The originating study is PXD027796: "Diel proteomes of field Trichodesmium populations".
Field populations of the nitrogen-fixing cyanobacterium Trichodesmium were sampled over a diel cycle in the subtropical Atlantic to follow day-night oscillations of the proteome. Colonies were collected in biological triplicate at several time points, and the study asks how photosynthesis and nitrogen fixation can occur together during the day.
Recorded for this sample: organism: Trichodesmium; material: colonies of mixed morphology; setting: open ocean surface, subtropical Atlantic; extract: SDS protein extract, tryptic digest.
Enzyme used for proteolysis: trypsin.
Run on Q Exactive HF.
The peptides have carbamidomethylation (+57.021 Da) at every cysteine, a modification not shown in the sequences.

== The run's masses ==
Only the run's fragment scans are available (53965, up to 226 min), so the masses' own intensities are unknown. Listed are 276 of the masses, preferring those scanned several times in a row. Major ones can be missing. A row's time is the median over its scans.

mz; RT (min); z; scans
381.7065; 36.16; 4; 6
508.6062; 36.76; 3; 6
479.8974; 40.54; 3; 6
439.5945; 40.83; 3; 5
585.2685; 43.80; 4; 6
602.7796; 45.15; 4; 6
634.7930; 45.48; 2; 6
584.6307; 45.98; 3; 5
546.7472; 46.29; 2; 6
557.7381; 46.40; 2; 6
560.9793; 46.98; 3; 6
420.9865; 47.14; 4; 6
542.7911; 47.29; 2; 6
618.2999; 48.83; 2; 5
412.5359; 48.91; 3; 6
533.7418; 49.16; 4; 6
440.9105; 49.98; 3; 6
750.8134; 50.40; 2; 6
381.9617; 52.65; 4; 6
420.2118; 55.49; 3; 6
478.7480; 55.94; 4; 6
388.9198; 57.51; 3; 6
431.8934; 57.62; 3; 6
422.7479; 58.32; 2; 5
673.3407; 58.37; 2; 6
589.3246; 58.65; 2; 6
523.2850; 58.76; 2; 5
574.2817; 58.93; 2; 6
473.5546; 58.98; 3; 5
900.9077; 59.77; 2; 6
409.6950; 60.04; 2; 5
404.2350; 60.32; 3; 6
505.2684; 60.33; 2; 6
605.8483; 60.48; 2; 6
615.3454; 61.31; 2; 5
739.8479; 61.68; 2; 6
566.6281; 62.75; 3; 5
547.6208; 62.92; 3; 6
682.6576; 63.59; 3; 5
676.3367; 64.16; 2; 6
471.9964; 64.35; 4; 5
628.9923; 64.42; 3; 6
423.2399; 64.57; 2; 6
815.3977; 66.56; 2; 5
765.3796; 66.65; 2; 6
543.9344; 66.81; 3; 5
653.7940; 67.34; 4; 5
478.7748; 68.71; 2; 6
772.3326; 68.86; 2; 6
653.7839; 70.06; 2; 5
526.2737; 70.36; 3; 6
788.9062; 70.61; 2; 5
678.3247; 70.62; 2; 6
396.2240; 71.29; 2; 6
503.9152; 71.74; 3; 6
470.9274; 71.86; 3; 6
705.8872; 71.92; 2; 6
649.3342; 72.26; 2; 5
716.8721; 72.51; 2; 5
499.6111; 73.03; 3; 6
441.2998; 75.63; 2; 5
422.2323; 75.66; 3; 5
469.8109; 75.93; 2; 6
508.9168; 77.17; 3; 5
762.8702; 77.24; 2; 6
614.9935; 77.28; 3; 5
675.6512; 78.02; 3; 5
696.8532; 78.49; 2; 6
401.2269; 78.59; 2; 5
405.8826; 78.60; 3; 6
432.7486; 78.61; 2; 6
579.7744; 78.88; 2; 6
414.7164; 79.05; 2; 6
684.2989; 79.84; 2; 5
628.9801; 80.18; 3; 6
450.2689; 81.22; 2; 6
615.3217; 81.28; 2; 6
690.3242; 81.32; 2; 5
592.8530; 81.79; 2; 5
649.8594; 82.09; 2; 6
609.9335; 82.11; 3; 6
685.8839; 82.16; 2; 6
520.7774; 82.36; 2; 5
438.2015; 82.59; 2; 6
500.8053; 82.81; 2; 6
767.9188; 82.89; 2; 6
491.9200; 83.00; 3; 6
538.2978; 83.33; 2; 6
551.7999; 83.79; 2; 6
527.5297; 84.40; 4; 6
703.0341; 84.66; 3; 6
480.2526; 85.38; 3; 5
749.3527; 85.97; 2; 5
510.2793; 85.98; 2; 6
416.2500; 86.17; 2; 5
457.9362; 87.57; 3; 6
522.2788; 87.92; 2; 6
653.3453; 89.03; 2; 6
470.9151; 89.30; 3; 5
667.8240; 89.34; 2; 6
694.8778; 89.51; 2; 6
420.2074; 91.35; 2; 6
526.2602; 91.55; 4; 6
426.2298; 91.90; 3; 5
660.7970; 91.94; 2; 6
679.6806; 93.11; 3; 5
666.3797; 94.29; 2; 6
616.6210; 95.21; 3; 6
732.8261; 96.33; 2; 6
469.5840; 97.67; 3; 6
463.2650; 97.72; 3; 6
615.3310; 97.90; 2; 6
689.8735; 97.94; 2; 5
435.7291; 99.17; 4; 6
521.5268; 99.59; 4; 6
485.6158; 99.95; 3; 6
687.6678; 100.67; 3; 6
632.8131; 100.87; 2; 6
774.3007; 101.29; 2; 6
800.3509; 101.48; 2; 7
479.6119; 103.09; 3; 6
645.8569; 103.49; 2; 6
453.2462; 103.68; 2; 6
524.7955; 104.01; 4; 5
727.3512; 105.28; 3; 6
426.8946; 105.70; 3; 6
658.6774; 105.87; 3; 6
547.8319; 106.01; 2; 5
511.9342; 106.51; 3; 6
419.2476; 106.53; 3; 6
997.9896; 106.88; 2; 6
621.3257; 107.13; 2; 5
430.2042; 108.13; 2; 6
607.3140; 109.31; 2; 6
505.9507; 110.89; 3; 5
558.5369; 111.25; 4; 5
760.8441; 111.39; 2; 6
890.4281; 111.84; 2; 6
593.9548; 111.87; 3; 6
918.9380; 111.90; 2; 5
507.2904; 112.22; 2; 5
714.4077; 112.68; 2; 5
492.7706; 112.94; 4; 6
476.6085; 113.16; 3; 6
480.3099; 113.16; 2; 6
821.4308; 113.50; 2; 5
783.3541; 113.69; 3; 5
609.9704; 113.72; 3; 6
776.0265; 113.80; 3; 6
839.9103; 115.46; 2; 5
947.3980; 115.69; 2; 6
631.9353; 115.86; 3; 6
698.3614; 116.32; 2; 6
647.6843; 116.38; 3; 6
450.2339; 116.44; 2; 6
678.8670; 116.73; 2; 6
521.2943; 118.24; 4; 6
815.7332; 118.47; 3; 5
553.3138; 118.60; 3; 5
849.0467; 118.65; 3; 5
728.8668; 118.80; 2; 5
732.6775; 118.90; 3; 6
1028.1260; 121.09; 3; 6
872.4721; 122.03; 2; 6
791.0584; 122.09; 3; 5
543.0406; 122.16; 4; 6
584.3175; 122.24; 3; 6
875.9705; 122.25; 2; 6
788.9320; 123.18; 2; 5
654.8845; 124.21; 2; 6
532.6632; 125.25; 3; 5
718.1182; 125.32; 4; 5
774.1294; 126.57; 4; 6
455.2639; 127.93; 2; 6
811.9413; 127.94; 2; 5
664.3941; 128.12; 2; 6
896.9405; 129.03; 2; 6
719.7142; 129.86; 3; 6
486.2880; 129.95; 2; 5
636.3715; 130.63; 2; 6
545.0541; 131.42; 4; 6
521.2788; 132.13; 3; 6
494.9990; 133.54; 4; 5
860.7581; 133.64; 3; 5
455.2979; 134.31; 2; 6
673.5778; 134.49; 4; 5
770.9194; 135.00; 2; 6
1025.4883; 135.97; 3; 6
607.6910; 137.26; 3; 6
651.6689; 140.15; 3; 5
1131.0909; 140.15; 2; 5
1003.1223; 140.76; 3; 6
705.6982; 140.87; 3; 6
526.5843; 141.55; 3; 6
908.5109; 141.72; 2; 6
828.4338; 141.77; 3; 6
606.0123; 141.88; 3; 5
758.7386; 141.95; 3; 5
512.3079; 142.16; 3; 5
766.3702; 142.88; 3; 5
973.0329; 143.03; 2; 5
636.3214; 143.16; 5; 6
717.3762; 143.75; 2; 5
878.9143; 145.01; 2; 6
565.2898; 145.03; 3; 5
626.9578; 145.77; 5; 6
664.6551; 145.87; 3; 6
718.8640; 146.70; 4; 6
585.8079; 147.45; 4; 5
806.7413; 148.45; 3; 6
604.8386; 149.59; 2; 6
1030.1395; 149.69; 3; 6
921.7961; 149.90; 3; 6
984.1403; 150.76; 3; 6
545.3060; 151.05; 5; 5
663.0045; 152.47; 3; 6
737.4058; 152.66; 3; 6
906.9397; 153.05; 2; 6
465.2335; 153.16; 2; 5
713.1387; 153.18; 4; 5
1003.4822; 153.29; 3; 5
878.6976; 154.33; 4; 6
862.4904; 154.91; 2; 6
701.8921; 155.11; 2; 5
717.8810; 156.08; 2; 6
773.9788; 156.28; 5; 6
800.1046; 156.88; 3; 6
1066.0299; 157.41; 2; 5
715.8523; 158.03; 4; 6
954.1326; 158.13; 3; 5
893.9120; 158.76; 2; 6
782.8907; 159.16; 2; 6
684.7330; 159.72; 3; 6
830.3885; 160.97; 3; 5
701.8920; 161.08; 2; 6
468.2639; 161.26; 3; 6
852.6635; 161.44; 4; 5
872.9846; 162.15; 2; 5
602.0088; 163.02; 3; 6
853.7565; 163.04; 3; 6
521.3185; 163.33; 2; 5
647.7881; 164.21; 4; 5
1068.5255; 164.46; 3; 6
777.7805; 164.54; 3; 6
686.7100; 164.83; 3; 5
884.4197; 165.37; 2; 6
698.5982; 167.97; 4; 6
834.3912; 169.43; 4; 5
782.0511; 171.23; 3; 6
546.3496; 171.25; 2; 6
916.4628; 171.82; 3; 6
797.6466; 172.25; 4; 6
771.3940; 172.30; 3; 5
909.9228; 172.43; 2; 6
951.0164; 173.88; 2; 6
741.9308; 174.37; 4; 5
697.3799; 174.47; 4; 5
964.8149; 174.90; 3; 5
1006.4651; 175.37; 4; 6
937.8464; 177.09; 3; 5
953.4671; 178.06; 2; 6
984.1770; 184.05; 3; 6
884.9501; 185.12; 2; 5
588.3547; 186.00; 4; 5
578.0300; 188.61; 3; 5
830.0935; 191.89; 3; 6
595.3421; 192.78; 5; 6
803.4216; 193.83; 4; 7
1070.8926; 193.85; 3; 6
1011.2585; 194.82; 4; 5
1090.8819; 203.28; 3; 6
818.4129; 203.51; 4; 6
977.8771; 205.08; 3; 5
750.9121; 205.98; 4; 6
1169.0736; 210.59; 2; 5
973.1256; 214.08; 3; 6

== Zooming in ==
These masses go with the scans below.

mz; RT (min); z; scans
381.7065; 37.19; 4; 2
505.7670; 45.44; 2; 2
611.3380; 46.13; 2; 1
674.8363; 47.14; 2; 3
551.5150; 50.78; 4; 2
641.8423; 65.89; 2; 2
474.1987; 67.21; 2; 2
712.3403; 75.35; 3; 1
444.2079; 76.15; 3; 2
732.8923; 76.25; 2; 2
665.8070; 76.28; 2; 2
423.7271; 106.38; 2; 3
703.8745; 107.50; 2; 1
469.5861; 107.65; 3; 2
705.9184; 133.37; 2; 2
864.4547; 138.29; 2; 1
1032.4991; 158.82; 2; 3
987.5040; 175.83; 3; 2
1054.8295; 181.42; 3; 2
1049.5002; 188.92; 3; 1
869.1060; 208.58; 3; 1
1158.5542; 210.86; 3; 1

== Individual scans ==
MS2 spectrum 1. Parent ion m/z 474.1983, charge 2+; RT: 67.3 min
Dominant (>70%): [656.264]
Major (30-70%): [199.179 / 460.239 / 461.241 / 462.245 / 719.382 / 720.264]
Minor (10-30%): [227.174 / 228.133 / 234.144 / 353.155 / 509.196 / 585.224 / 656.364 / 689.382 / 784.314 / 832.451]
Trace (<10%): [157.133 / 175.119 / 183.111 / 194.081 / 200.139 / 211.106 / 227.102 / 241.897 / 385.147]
Best match: not identified

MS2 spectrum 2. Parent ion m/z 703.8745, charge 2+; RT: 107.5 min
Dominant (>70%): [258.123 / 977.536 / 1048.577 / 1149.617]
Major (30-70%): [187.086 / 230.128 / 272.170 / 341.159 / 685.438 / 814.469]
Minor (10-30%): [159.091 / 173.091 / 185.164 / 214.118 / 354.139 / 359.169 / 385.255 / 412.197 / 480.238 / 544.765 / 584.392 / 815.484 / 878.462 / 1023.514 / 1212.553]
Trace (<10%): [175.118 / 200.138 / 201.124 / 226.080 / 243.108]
Best match: AWTAYETAKLPR, almost certain
Ion assignments:
159.091  W immonium
173.091  int. TA
175.118  y(1)
200.138  int. AK
230.128  a(2)
258.123  b(2)
272.170  y(2)
341.159  b(3)-H2O
359.169  b(3)
385.255  y(3)
412.197  b(4)-H2O
584.392  y(5)
685.438  y(6)
814.469  y(7)
977.536  y(8)
1048.577  y(9)
1149.617  y(10)

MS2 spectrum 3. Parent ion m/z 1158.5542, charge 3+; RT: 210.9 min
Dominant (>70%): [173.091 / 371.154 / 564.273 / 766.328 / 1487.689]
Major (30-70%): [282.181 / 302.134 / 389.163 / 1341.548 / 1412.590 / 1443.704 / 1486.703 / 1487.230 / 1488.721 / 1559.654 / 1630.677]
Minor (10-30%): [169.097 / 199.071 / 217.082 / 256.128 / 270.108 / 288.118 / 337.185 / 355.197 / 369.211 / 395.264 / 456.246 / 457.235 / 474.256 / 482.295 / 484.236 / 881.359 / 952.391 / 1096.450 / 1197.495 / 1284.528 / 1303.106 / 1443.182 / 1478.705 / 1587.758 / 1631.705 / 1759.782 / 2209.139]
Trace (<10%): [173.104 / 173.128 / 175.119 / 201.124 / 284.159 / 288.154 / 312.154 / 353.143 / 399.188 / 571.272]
Best match: TAESISPAILFIDELDKAFAGSTGSADSDGGTSSR, almost certain
Ion assignments:
169.097  int. PA
173.091  b(2)
173.128  int. SI-CO
175.119  y(1)
199.071  int. ES-H2O
201.124  int. SI
217.082  int. ES
256.128  int. SPA
270.108  int. AES-H2O
282.181  int. PAI
288.118  int. AES
288.154  int. SIS
302.134  b(3)
369.211  int. ISPA
371.154  b(4)-H2O
389.163  b(4)
395.264  int. PAIL
484.236  b(5)-H2O
564.273  y(6)
571.272  b(6)-H2O
766.328  y(8)
881.359  y(9)
952.391  y(10)
1096.450  y(12)
1197.495  y(13)
1284.528  y(14)
1341.548  y(15)
1412.590  y(16)
1443.182  y(29)++
1486.703  y(30)++
1559.654  y(17)
1630.677  y(18)

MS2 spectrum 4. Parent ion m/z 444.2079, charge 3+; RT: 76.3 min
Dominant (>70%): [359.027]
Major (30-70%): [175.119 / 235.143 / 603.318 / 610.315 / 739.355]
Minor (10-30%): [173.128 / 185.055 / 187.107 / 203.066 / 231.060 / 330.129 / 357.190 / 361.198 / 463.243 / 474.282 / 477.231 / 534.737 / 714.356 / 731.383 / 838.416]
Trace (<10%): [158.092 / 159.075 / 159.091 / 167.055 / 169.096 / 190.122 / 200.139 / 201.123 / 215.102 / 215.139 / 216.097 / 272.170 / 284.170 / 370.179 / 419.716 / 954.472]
Best match: YVDDVEFCKR, almost certain
Ion assignments:
158.092  y(1)-NH3
175.119  y(1)
187.107  int. VD-CO
203.066  int. DD-CO
215.102  int. VD
231.060  int. DD
235.143  a(2)
330.129  int. VDD
370.179  y(5)++
419.716  y(6)++
463.243  y(3)
477.231  y(7)++
534.737  y(8)++
610.315  y(4)
739.355  y(5)
838.416  y(6)

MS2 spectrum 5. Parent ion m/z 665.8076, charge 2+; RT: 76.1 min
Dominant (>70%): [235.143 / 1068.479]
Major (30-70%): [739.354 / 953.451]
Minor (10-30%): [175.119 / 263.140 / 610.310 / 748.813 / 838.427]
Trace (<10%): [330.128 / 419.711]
Same neutral mass as scan 4, at another charge and at about the same time. The peaks in common include scan 4's y(1), y(4), y(5), y(6) and y(6)++.
Best match: YVDDVEFCKR, almost certain
Ion assignments:
175.119  y(1)
235.143  a(2)
263.140  b(2)
330.128  int. VDD
419.711  y(6)++
610.310  y(4)
739.354  y(5)
838.427  y(6)
953.451  y(7)
1068.479  y(8)

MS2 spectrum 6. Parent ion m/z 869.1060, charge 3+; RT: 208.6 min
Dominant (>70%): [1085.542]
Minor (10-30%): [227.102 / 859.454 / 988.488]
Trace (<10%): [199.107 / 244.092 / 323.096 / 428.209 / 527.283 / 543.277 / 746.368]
Best match: ADAGLVVYLFENEVPEIEDEVVR, highly likely
Ion assignments:
199.107  int. PE-CO
227.102  int. PE
244.092  int. EN
428.209  b(5)
527.283  b(6)
543.277  y(9)++
746.368  y(6)
859.454  y(7)
988.488  y(8)
1085.542  y(9)

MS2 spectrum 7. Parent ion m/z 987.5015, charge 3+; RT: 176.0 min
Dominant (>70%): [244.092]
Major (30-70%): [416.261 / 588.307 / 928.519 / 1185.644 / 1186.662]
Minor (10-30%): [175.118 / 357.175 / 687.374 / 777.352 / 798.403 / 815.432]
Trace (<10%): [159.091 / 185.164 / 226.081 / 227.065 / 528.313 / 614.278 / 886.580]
Best match: DQIEQYEQDVKVSNVGTVLQVGDGIAR, highly likely
Ion assignments:
175.118  y(1)
226.081  b(2)-H2O
227.065  b(2)-NH3
244.092  b(2)
357.175  b(3)
416.261  y(4)
588.307  y(6)
614.278  b(5)
687.374  y(7)
798.403  y(8)-NH3
815.432  y(8)
928.519  y(9)
1185.644  y(12)

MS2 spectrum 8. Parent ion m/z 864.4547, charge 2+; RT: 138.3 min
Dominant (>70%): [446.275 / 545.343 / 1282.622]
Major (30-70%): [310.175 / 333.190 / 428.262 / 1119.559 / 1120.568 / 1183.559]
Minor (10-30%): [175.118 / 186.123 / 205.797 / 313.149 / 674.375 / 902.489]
Best match: FGKLVEAADNLM[Oxidation]IYK, highly likely
Ion assignments:
186.123  int. GK
310.175  y(2)
333.190  b(3)
428.262  b(4)-H2O
446.275  b(4)
545.343  b(5)
674.375  b(6)
1119.559  y(10)-CH4SO
1120.568  y(10)-CH4SO iso1
1183.559  y(10)
1282.622  y(11)

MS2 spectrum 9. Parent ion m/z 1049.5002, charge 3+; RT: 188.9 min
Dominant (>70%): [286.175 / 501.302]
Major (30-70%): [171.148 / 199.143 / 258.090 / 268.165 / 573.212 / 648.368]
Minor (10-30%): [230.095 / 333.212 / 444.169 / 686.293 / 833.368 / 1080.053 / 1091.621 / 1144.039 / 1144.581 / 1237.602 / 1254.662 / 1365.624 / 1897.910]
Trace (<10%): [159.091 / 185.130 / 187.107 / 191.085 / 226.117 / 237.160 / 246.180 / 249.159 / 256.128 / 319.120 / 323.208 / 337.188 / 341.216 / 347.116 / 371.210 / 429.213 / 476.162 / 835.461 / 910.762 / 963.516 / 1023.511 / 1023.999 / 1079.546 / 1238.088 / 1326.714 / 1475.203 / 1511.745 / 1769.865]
Best match: VVSMPCWELFEEQDAAYKESVFPASVK, almost certain
Ion assignments:
159.091  W immonium
171.148  a(2)
187.107  int. VS
199.143  b(2)
230.095  int. PC-CO
246.180  y(2)
256.128  int. PAS
258.090  int. PC
268.165  b(3)-H2O
286.175  b(3)
319.120  int. CW-CO
333.212  y(3)
347.116  int. CW
429.213  int. WEL
444.169  int. PCW
476.162  int. CWE
501.302  y(5)
573.212  int. PCWE
648.368  y(6)
686.293  int. PCWEL
833.368  int. PCWELF
963.516  y(9)
1079.546  y(19)++
1080.053  y(19)++ iso1
1091.621  y(10)
1144.039  y(20)++
1254.662  y(11)
1365.624  y(23)++
1511.745  y(14)
1897.910  y(17)

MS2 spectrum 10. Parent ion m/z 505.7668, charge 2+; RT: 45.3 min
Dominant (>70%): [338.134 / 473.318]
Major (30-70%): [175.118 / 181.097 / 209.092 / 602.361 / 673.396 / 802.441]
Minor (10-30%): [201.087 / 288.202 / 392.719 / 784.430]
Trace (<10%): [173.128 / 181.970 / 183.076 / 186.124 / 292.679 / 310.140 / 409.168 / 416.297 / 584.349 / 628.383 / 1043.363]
Best match: [Gln->pyro-Glu]-QPEAEGKIR, almost certain
Ion assignments:
175.118  y(1)
181.097  a(2)
183.076  int. EA-H2O
186.124  int. GK
201.087  int. EA
209.092  b(2)
288.202  y(2)
292.679  y(5)-H2O++
310.140  a(3)
338.134  b(3)
392.719  y(7)-H2O++
409.168  b(4)
416.297  y(3)
473.318  y(4)
584.349  y(5)-H2O
602.361  y(5)
673.396  y(6)
784.430  y(7)-H2O
802.441  y(7)

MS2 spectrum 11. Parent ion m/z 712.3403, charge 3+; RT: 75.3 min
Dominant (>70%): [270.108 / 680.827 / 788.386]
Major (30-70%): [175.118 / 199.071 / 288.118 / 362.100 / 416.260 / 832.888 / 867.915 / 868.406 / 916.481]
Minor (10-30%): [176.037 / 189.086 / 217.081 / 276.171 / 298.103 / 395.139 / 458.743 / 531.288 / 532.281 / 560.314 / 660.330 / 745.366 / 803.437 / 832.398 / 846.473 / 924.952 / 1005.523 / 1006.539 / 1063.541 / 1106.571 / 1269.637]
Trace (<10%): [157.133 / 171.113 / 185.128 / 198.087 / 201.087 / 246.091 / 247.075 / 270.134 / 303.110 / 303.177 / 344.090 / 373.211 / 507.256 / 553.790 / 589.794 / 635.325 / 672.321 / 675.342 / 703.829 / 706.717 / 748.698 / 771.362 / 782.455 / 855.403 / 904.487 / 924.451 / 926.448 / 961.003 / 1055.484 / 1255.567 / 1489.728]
Best match: ETAIACGYYTTTKDQ[Deamidated]QKR, about even / ETAIACGYYTTTKDQQ[Deamidated]KR, about even
Same sequence; the site is what is uncertain.
Ion assignments for the leading candidate:
175.118  y(1)
553.790  y(9)++
560.314  y(4)
635.325  y(10)++
675.342  y(5)
745.366  y(12)++
803.437  y(6)
904.487  y(7)
1005.523  y(8)
1106.571  y(9)
1269.637  y(10)
1489.728  y(12)

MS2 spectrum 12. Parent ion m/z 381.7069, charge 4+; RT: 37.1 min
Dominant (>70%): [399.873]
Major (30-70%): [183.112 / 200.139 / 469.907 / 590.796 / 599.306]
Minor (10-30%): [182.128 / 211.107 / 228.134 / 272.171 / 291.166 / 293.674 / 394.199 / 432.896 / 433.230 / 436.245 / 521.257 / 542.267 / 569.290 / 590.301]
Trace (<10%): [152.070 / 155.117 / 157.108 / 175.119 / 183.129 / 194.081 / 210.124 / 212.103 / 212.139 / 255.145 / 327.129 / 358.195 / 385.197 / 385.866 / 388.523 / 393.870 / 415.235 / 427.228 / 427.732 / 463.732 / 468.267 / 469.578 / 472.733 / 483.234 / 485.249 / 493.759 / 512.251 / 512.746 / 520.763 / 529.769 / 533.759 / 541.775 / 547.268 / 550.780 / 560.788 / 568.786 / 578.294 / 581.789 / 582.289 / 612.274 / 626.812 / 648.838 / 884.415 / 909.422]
Best match: VQVPNDRETGRPR, almost certain
Ion assignments:
157.108  y(1)-H2O
175.119  y(1)
200.139  a(2)
210.124  b(2)-H2O
211.107  b(2)-NH3
212.103  int. PN
228.134  b(2)
255.145  y(2)-NH3
272.171  y(2)
291.166  y(7)+++
293.674  y(5)++
327.129  int. PND
358.195  y(6)++
399.873  y(10)+++
427.732  y(7)-NH3++
432.896  y(11)+++
433.230  y(11)+++ iso1
436.245  y(7)++
468.267  y(4)-NH3
485.249  y(8)-NH3++
493.759  y(8)++
541.775  y(9)-H2O++
542.267  y(9)-NH3++
550.780  y(9)++
590.301  y(10)-H2O++
590.796  y(10)-NH3++
599.306  y(10)++
612.274  int. PNDRE
648.838  y(11)++

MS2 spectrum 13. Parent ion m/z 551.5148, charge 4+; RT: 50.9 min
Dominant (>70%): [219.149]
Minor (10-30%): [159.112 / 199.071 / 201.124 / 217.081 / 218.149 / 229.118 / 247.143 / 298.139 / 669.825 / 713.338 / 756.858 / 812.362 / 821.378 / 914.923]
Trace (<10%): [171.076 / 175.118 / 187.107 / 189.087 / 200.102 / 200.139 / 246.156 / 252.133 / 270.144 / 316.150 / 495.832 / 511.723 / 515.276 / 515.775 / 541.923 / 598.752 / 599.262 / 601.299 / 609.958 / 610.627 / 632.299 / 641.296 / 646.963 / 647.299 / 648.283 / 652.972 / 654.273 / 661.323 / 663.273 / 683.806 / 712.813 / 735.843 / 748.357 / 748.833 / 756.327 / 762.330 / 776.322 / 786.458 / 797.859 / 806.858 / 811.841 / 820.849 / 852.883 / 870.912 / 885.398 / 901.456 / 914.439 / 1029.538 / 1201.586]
Best match: FVESVESSHGDQDRQNAVAK, almost certain
Ion assignments:
159.112  y(3)++
187.107  int. SV
189.087  int. ES-CO
199.071  int. ES-H2O
200.139  y(2)-H2O
201.124  y(2)-NH3
217.081  int. ES
218.149  y(2)
219.149  a(2)
229.118  int. VE
247.143  b(2)
298.139  int. VES-H2O
316.150  int. VES
515.276  y(9)++
515.775  y(9)++ iso1
601.299  y(11)++
609.958  y(17)+++
652.972  y(18)+++
661.323  y(12)-NH3++
669.825  y(12)++
713.338  y(13)++
756.858  y(14)++
786.458  y(7)
821.378  y(15)++
870.912  y(16)++
914.439  y(17)++
1029.538  y(9)
1201.586  y(11)

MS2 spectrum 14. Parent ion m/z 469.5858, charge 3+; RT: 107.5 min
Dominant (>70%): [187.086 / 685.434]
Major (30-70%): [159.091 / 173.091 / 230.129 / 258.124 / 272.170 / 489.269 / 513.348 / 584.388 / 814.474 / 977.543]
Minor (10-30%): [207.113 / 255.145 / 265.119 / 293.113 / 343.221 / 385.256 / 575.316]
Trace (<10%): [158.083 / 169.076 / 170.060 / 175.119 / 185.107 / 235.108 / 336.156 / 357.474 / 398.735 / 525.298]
The same neutral mass as scan 2, in a different charge state and at about the same time. The peaks in common include that scan's b(2), y(1), y(2), y(3), y(5), y(6), y(7) and y(8).
Best match: AWTAYETAKLPR, almost certain
Ion assignments:
159.091  W immonium
173.091  int. TA
175.119  y(1)
207.113  int. AY-CO
230.129  a(2)
235.108  int. AY
255.145  y(2)-NH3
258.124  b(2)
265.119  int. YE-CO
272.170  y(2)
293.113  int. YE
336.156  int. TAY
343.221  y(6)++
385.256  y(3)
398.735  y(7)-H2O++
489.269  y(8)++
513.348  y(4)
575.316  y(10)++
584.388  y(5)
685.434  y(6)
814.474  y(7)
977.543  y(8)

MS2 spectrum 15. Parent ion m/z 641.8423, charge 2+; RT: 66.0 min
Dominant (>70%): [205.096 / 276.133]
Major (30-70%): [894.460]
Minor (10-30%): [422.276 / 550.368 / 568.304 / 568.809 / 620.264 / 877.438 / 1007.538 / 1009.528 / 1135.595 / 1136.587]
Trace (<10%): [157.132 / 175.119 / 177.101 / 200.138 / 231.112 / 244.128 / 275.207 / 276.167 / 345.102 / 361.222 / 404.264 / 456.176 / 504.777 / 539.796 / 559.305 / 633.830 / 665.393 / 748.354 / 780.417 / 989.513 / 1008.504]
Best match: FGALNDDKFKK, almost certain
Ion assignments:
177.101  a(2)
205.096  b(2)
244.128  int. DK
275.207  y(2)
276.133  b(3)
276.167  int. KF
345.102  int. NDD
404.264  y(3)-H2O
422.276  y(3)
539.796  y(9)++
550.368  y(4)
559.305  y(10)-H2O++
568.304  y(10)++
568.809  y(10)++ iso1
665.393  y(5)
780.417  y(6)
877.438  y(7)-NH3
894.460  y(7)
1007.538  y(8)
1135.595  y(10)
1136.587  b(10)

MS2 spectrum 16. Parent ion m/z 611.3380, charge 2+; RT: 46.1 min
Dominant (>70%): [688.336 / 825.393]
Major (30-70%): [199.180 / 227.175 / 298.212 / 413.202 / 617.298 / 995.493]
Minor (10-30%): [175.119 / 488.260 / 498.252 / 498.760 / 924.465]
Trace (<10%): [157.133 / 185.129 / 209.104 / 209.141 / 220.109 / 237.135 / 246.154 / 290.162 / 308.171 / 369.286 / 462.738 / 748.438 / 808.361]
Best match: LIAVHAENQAR, almost certain
Ion assignments:
157.133  int. IA-CO
175.119  y(1)
185.129  int. IA
199.180  a(2)
209.104  int. HA
209.141  int. VH-CO
227.175  b(2)
237.135  int. VH
246.154  y(2)
298.212  b(3)
308.171  int. AVH
413.202  y(7)++
462.738  y(8)++
488.260  y(4)
498.252  y(9)++
617.298  y(5)
688.336  y(6)
808.361  y(7)-NH3
825.393  y(7)
924.465  y(8)
995.493  y(9)

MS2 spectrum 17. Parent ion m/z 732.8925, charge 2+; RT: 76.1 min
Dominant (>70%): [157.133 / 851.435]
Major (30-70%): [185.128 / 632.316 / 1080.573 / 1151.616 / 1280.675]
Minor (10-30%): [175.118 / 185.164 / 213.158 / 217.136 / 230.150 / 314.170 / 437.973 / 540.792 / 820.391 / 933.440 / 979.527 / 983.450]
Best match: none found

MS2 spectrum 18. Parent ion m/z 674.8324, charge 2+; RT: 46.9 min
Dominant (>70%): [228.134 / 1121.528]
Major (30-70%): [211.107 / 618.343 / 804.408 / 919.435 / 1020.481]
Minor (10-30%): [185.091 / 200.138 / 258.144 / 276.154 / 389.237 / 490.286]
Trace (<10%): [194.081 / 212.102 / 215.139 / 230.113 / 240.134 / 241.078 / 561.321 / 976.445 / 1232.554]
Best match: no reliable match

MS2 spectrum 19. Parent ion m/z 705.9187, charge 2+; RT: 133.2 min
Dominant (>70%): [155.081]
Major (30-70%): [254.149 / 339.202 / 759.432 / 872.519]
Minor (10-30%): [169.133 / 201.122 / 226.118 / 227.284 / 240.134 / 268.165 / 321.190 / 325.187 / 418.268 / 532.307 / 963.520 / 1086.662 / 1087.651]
Best match: GPVATLLVQNGTLK, almost certain
Ion assignments:
155.081  b(2)
254.149  b(3)
268.165  int. PVA
325.187  b(4)
418.268  y(4)
532.307  y(5)
759.432  y(7)
872.519  y(8)
1086.662  y(10)

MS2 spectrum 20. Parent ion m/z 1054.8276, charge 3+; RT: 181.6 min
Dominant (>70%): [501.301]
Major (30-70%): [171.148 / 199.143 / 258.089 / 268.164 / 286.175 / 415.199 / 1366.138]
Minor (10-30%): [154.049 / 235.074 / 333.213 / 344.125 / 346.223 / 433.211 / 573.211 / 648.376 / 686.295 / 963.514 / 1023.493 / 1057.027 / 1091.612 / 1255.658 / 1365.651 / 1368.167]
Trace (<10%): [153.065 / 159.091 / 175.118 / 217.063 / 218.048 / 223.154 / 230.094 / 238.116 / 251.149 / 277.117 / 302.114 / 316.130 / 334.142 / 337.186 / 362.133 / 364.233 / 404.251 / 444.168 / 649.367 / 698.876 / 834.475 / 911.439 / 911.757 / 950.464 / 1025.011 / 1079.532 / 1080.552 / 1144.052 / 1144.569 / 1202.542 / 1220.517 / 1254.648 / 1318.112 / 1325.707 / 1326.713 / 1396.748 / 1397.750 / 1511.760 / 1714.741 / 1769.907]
Relative to scan 9, the neutral mass is about 15.98 Da heavier. Recurring here: that scan's y(6), y(9), y(10), y(11), y(14), y(19)++, y(20)++ and y(23)++.
Best match: VVSM[Oxidation]PCWELFEEQDAAYKESVFPASVK, almost certain
Ion assignments:
159.091  W immonium
171.148  a(2)
199.143  b(2)
217.063  int. SM[Oxidation]-H2O
230.094  int. PC-CO
235.074  int. SM[Oxidation]
258.089  int. PC
268.164  b(3)-H2O
277.117  int. FE
286.175  b(3)
316.130  int. WE
333.213  y(3)
334.142  int. VSM[Oxidation]
404.251  y(4)
415.199  b(4)-H2O
433.211  b(4)
444.168  int. PCW
501.301  y(5)
573.211  int. PCWE
648.376  y(6)
686.295  int. PCWEL
698.876  y(13)++
834.475  y(8)
963.514  y(9)
1079.532  y(19)++
1091.612  y(10)
1144.052  y(20)++
1254.648  y(11)
1325.707  y(12)
1326.713  y(12) iso1
1365.651  y(23)++
1396.748  y(13)
1397.750  y(13) iso1
1511.760  y(14)

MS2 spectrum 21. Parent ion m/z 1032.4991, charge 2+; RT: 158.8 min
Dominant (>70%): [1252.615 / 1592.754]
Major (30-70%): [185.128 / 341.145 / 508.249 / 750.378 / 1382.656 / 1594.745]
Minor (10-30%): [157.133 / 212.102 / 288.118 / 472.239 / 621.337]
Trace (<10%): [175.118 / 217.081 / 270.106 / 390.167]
Best match: AIADTPNEPEYIEIGFER, highly likely
Ion assignments:
157.133  a(2)
175.118  y(1)
185.128  b(2)
212.102  int. PN
217.081  int. DT
270.106  int. ADT-H2O
288.118  int. ADT
341.145  int. PNE
390.167  int. PEY
472.239  b(5)
508.249  y(4)
621.337  y(5)
750.378  y(6)
1252.615  y(10)
1592.754  y(13)

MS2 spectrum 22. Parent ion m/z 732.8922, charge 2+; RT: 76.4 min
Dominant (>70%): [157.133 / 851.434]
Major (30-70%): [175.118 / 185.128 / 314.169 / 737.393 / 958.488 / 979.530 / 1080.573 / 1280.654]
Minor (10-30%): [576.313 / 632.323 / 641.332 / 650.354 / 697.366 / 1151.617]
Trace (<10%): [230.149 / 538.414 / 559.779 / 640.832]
Best match: no peptide assigned

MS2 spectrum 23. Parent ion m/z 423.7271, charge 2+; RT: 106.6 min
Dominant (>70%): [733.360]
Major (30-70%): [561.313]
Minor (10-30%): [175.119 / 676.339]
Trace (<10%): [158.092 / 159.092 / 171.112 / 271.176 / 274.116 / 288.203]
Best match: LGDSWLR, almost certain
Ion assignments:
158.092  y(1)-NH3
159.092  W immonium
171.112  b(2)
175.119  y(1)
271.176  y(2)-NH3
274.116  int. SW
288.203  y(2)
561.313  y(4)
676.339  y(5)
733.360  y(6)

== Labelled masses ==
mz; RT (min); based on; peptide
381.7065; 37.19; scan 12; VQVPNDRETGRPR
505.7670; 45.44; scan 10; [Gln->pyro-Glu]-QPEAEGKIR
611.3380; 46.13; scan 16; LIAVHAENQAR
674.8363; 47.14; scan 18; no label
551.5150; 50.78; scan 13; FVESVESSHGDQDRQNAVAK
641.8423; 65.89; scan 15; FGALNDDKFKK
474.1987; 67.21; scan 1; no label
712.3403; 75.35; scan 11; ETAIACGYYTTTKDQ[Deamidated]QKR (site uncertain)
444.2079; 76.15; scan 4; YVDDVEFCKR
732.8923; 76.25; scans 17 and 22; no label
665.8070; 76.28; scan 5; YVDDVEFCKR
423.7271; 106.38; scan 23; LGDSWLR
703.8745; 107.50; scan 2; AWTAYETAKLPR
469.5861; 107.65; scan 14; AWTAYETAKLPR
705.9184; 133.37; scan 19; GPVATLLVQNGTLK
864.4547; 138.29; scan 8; FGKLVEAADNLM[Oxidation]IYK
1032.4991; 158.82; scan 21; AIADTPNEPEYIEIGFER
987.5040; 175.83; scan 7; DQIEQYEQDVKVSNVGTVLQVGDGIAR
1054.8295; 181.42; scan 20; VVSM[Oxidation]PCWELFEEQDAAYKESVFPASVK
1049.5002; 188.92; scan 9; VVSMPCWELFEEQDAAYKESVFPASVK
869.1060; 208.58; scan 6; ADAGLVVYLFENEVPEIEDEVVR
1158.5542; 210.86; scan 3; TAESISPAILFIDELDKAFAGSTGSADSDGGTSSR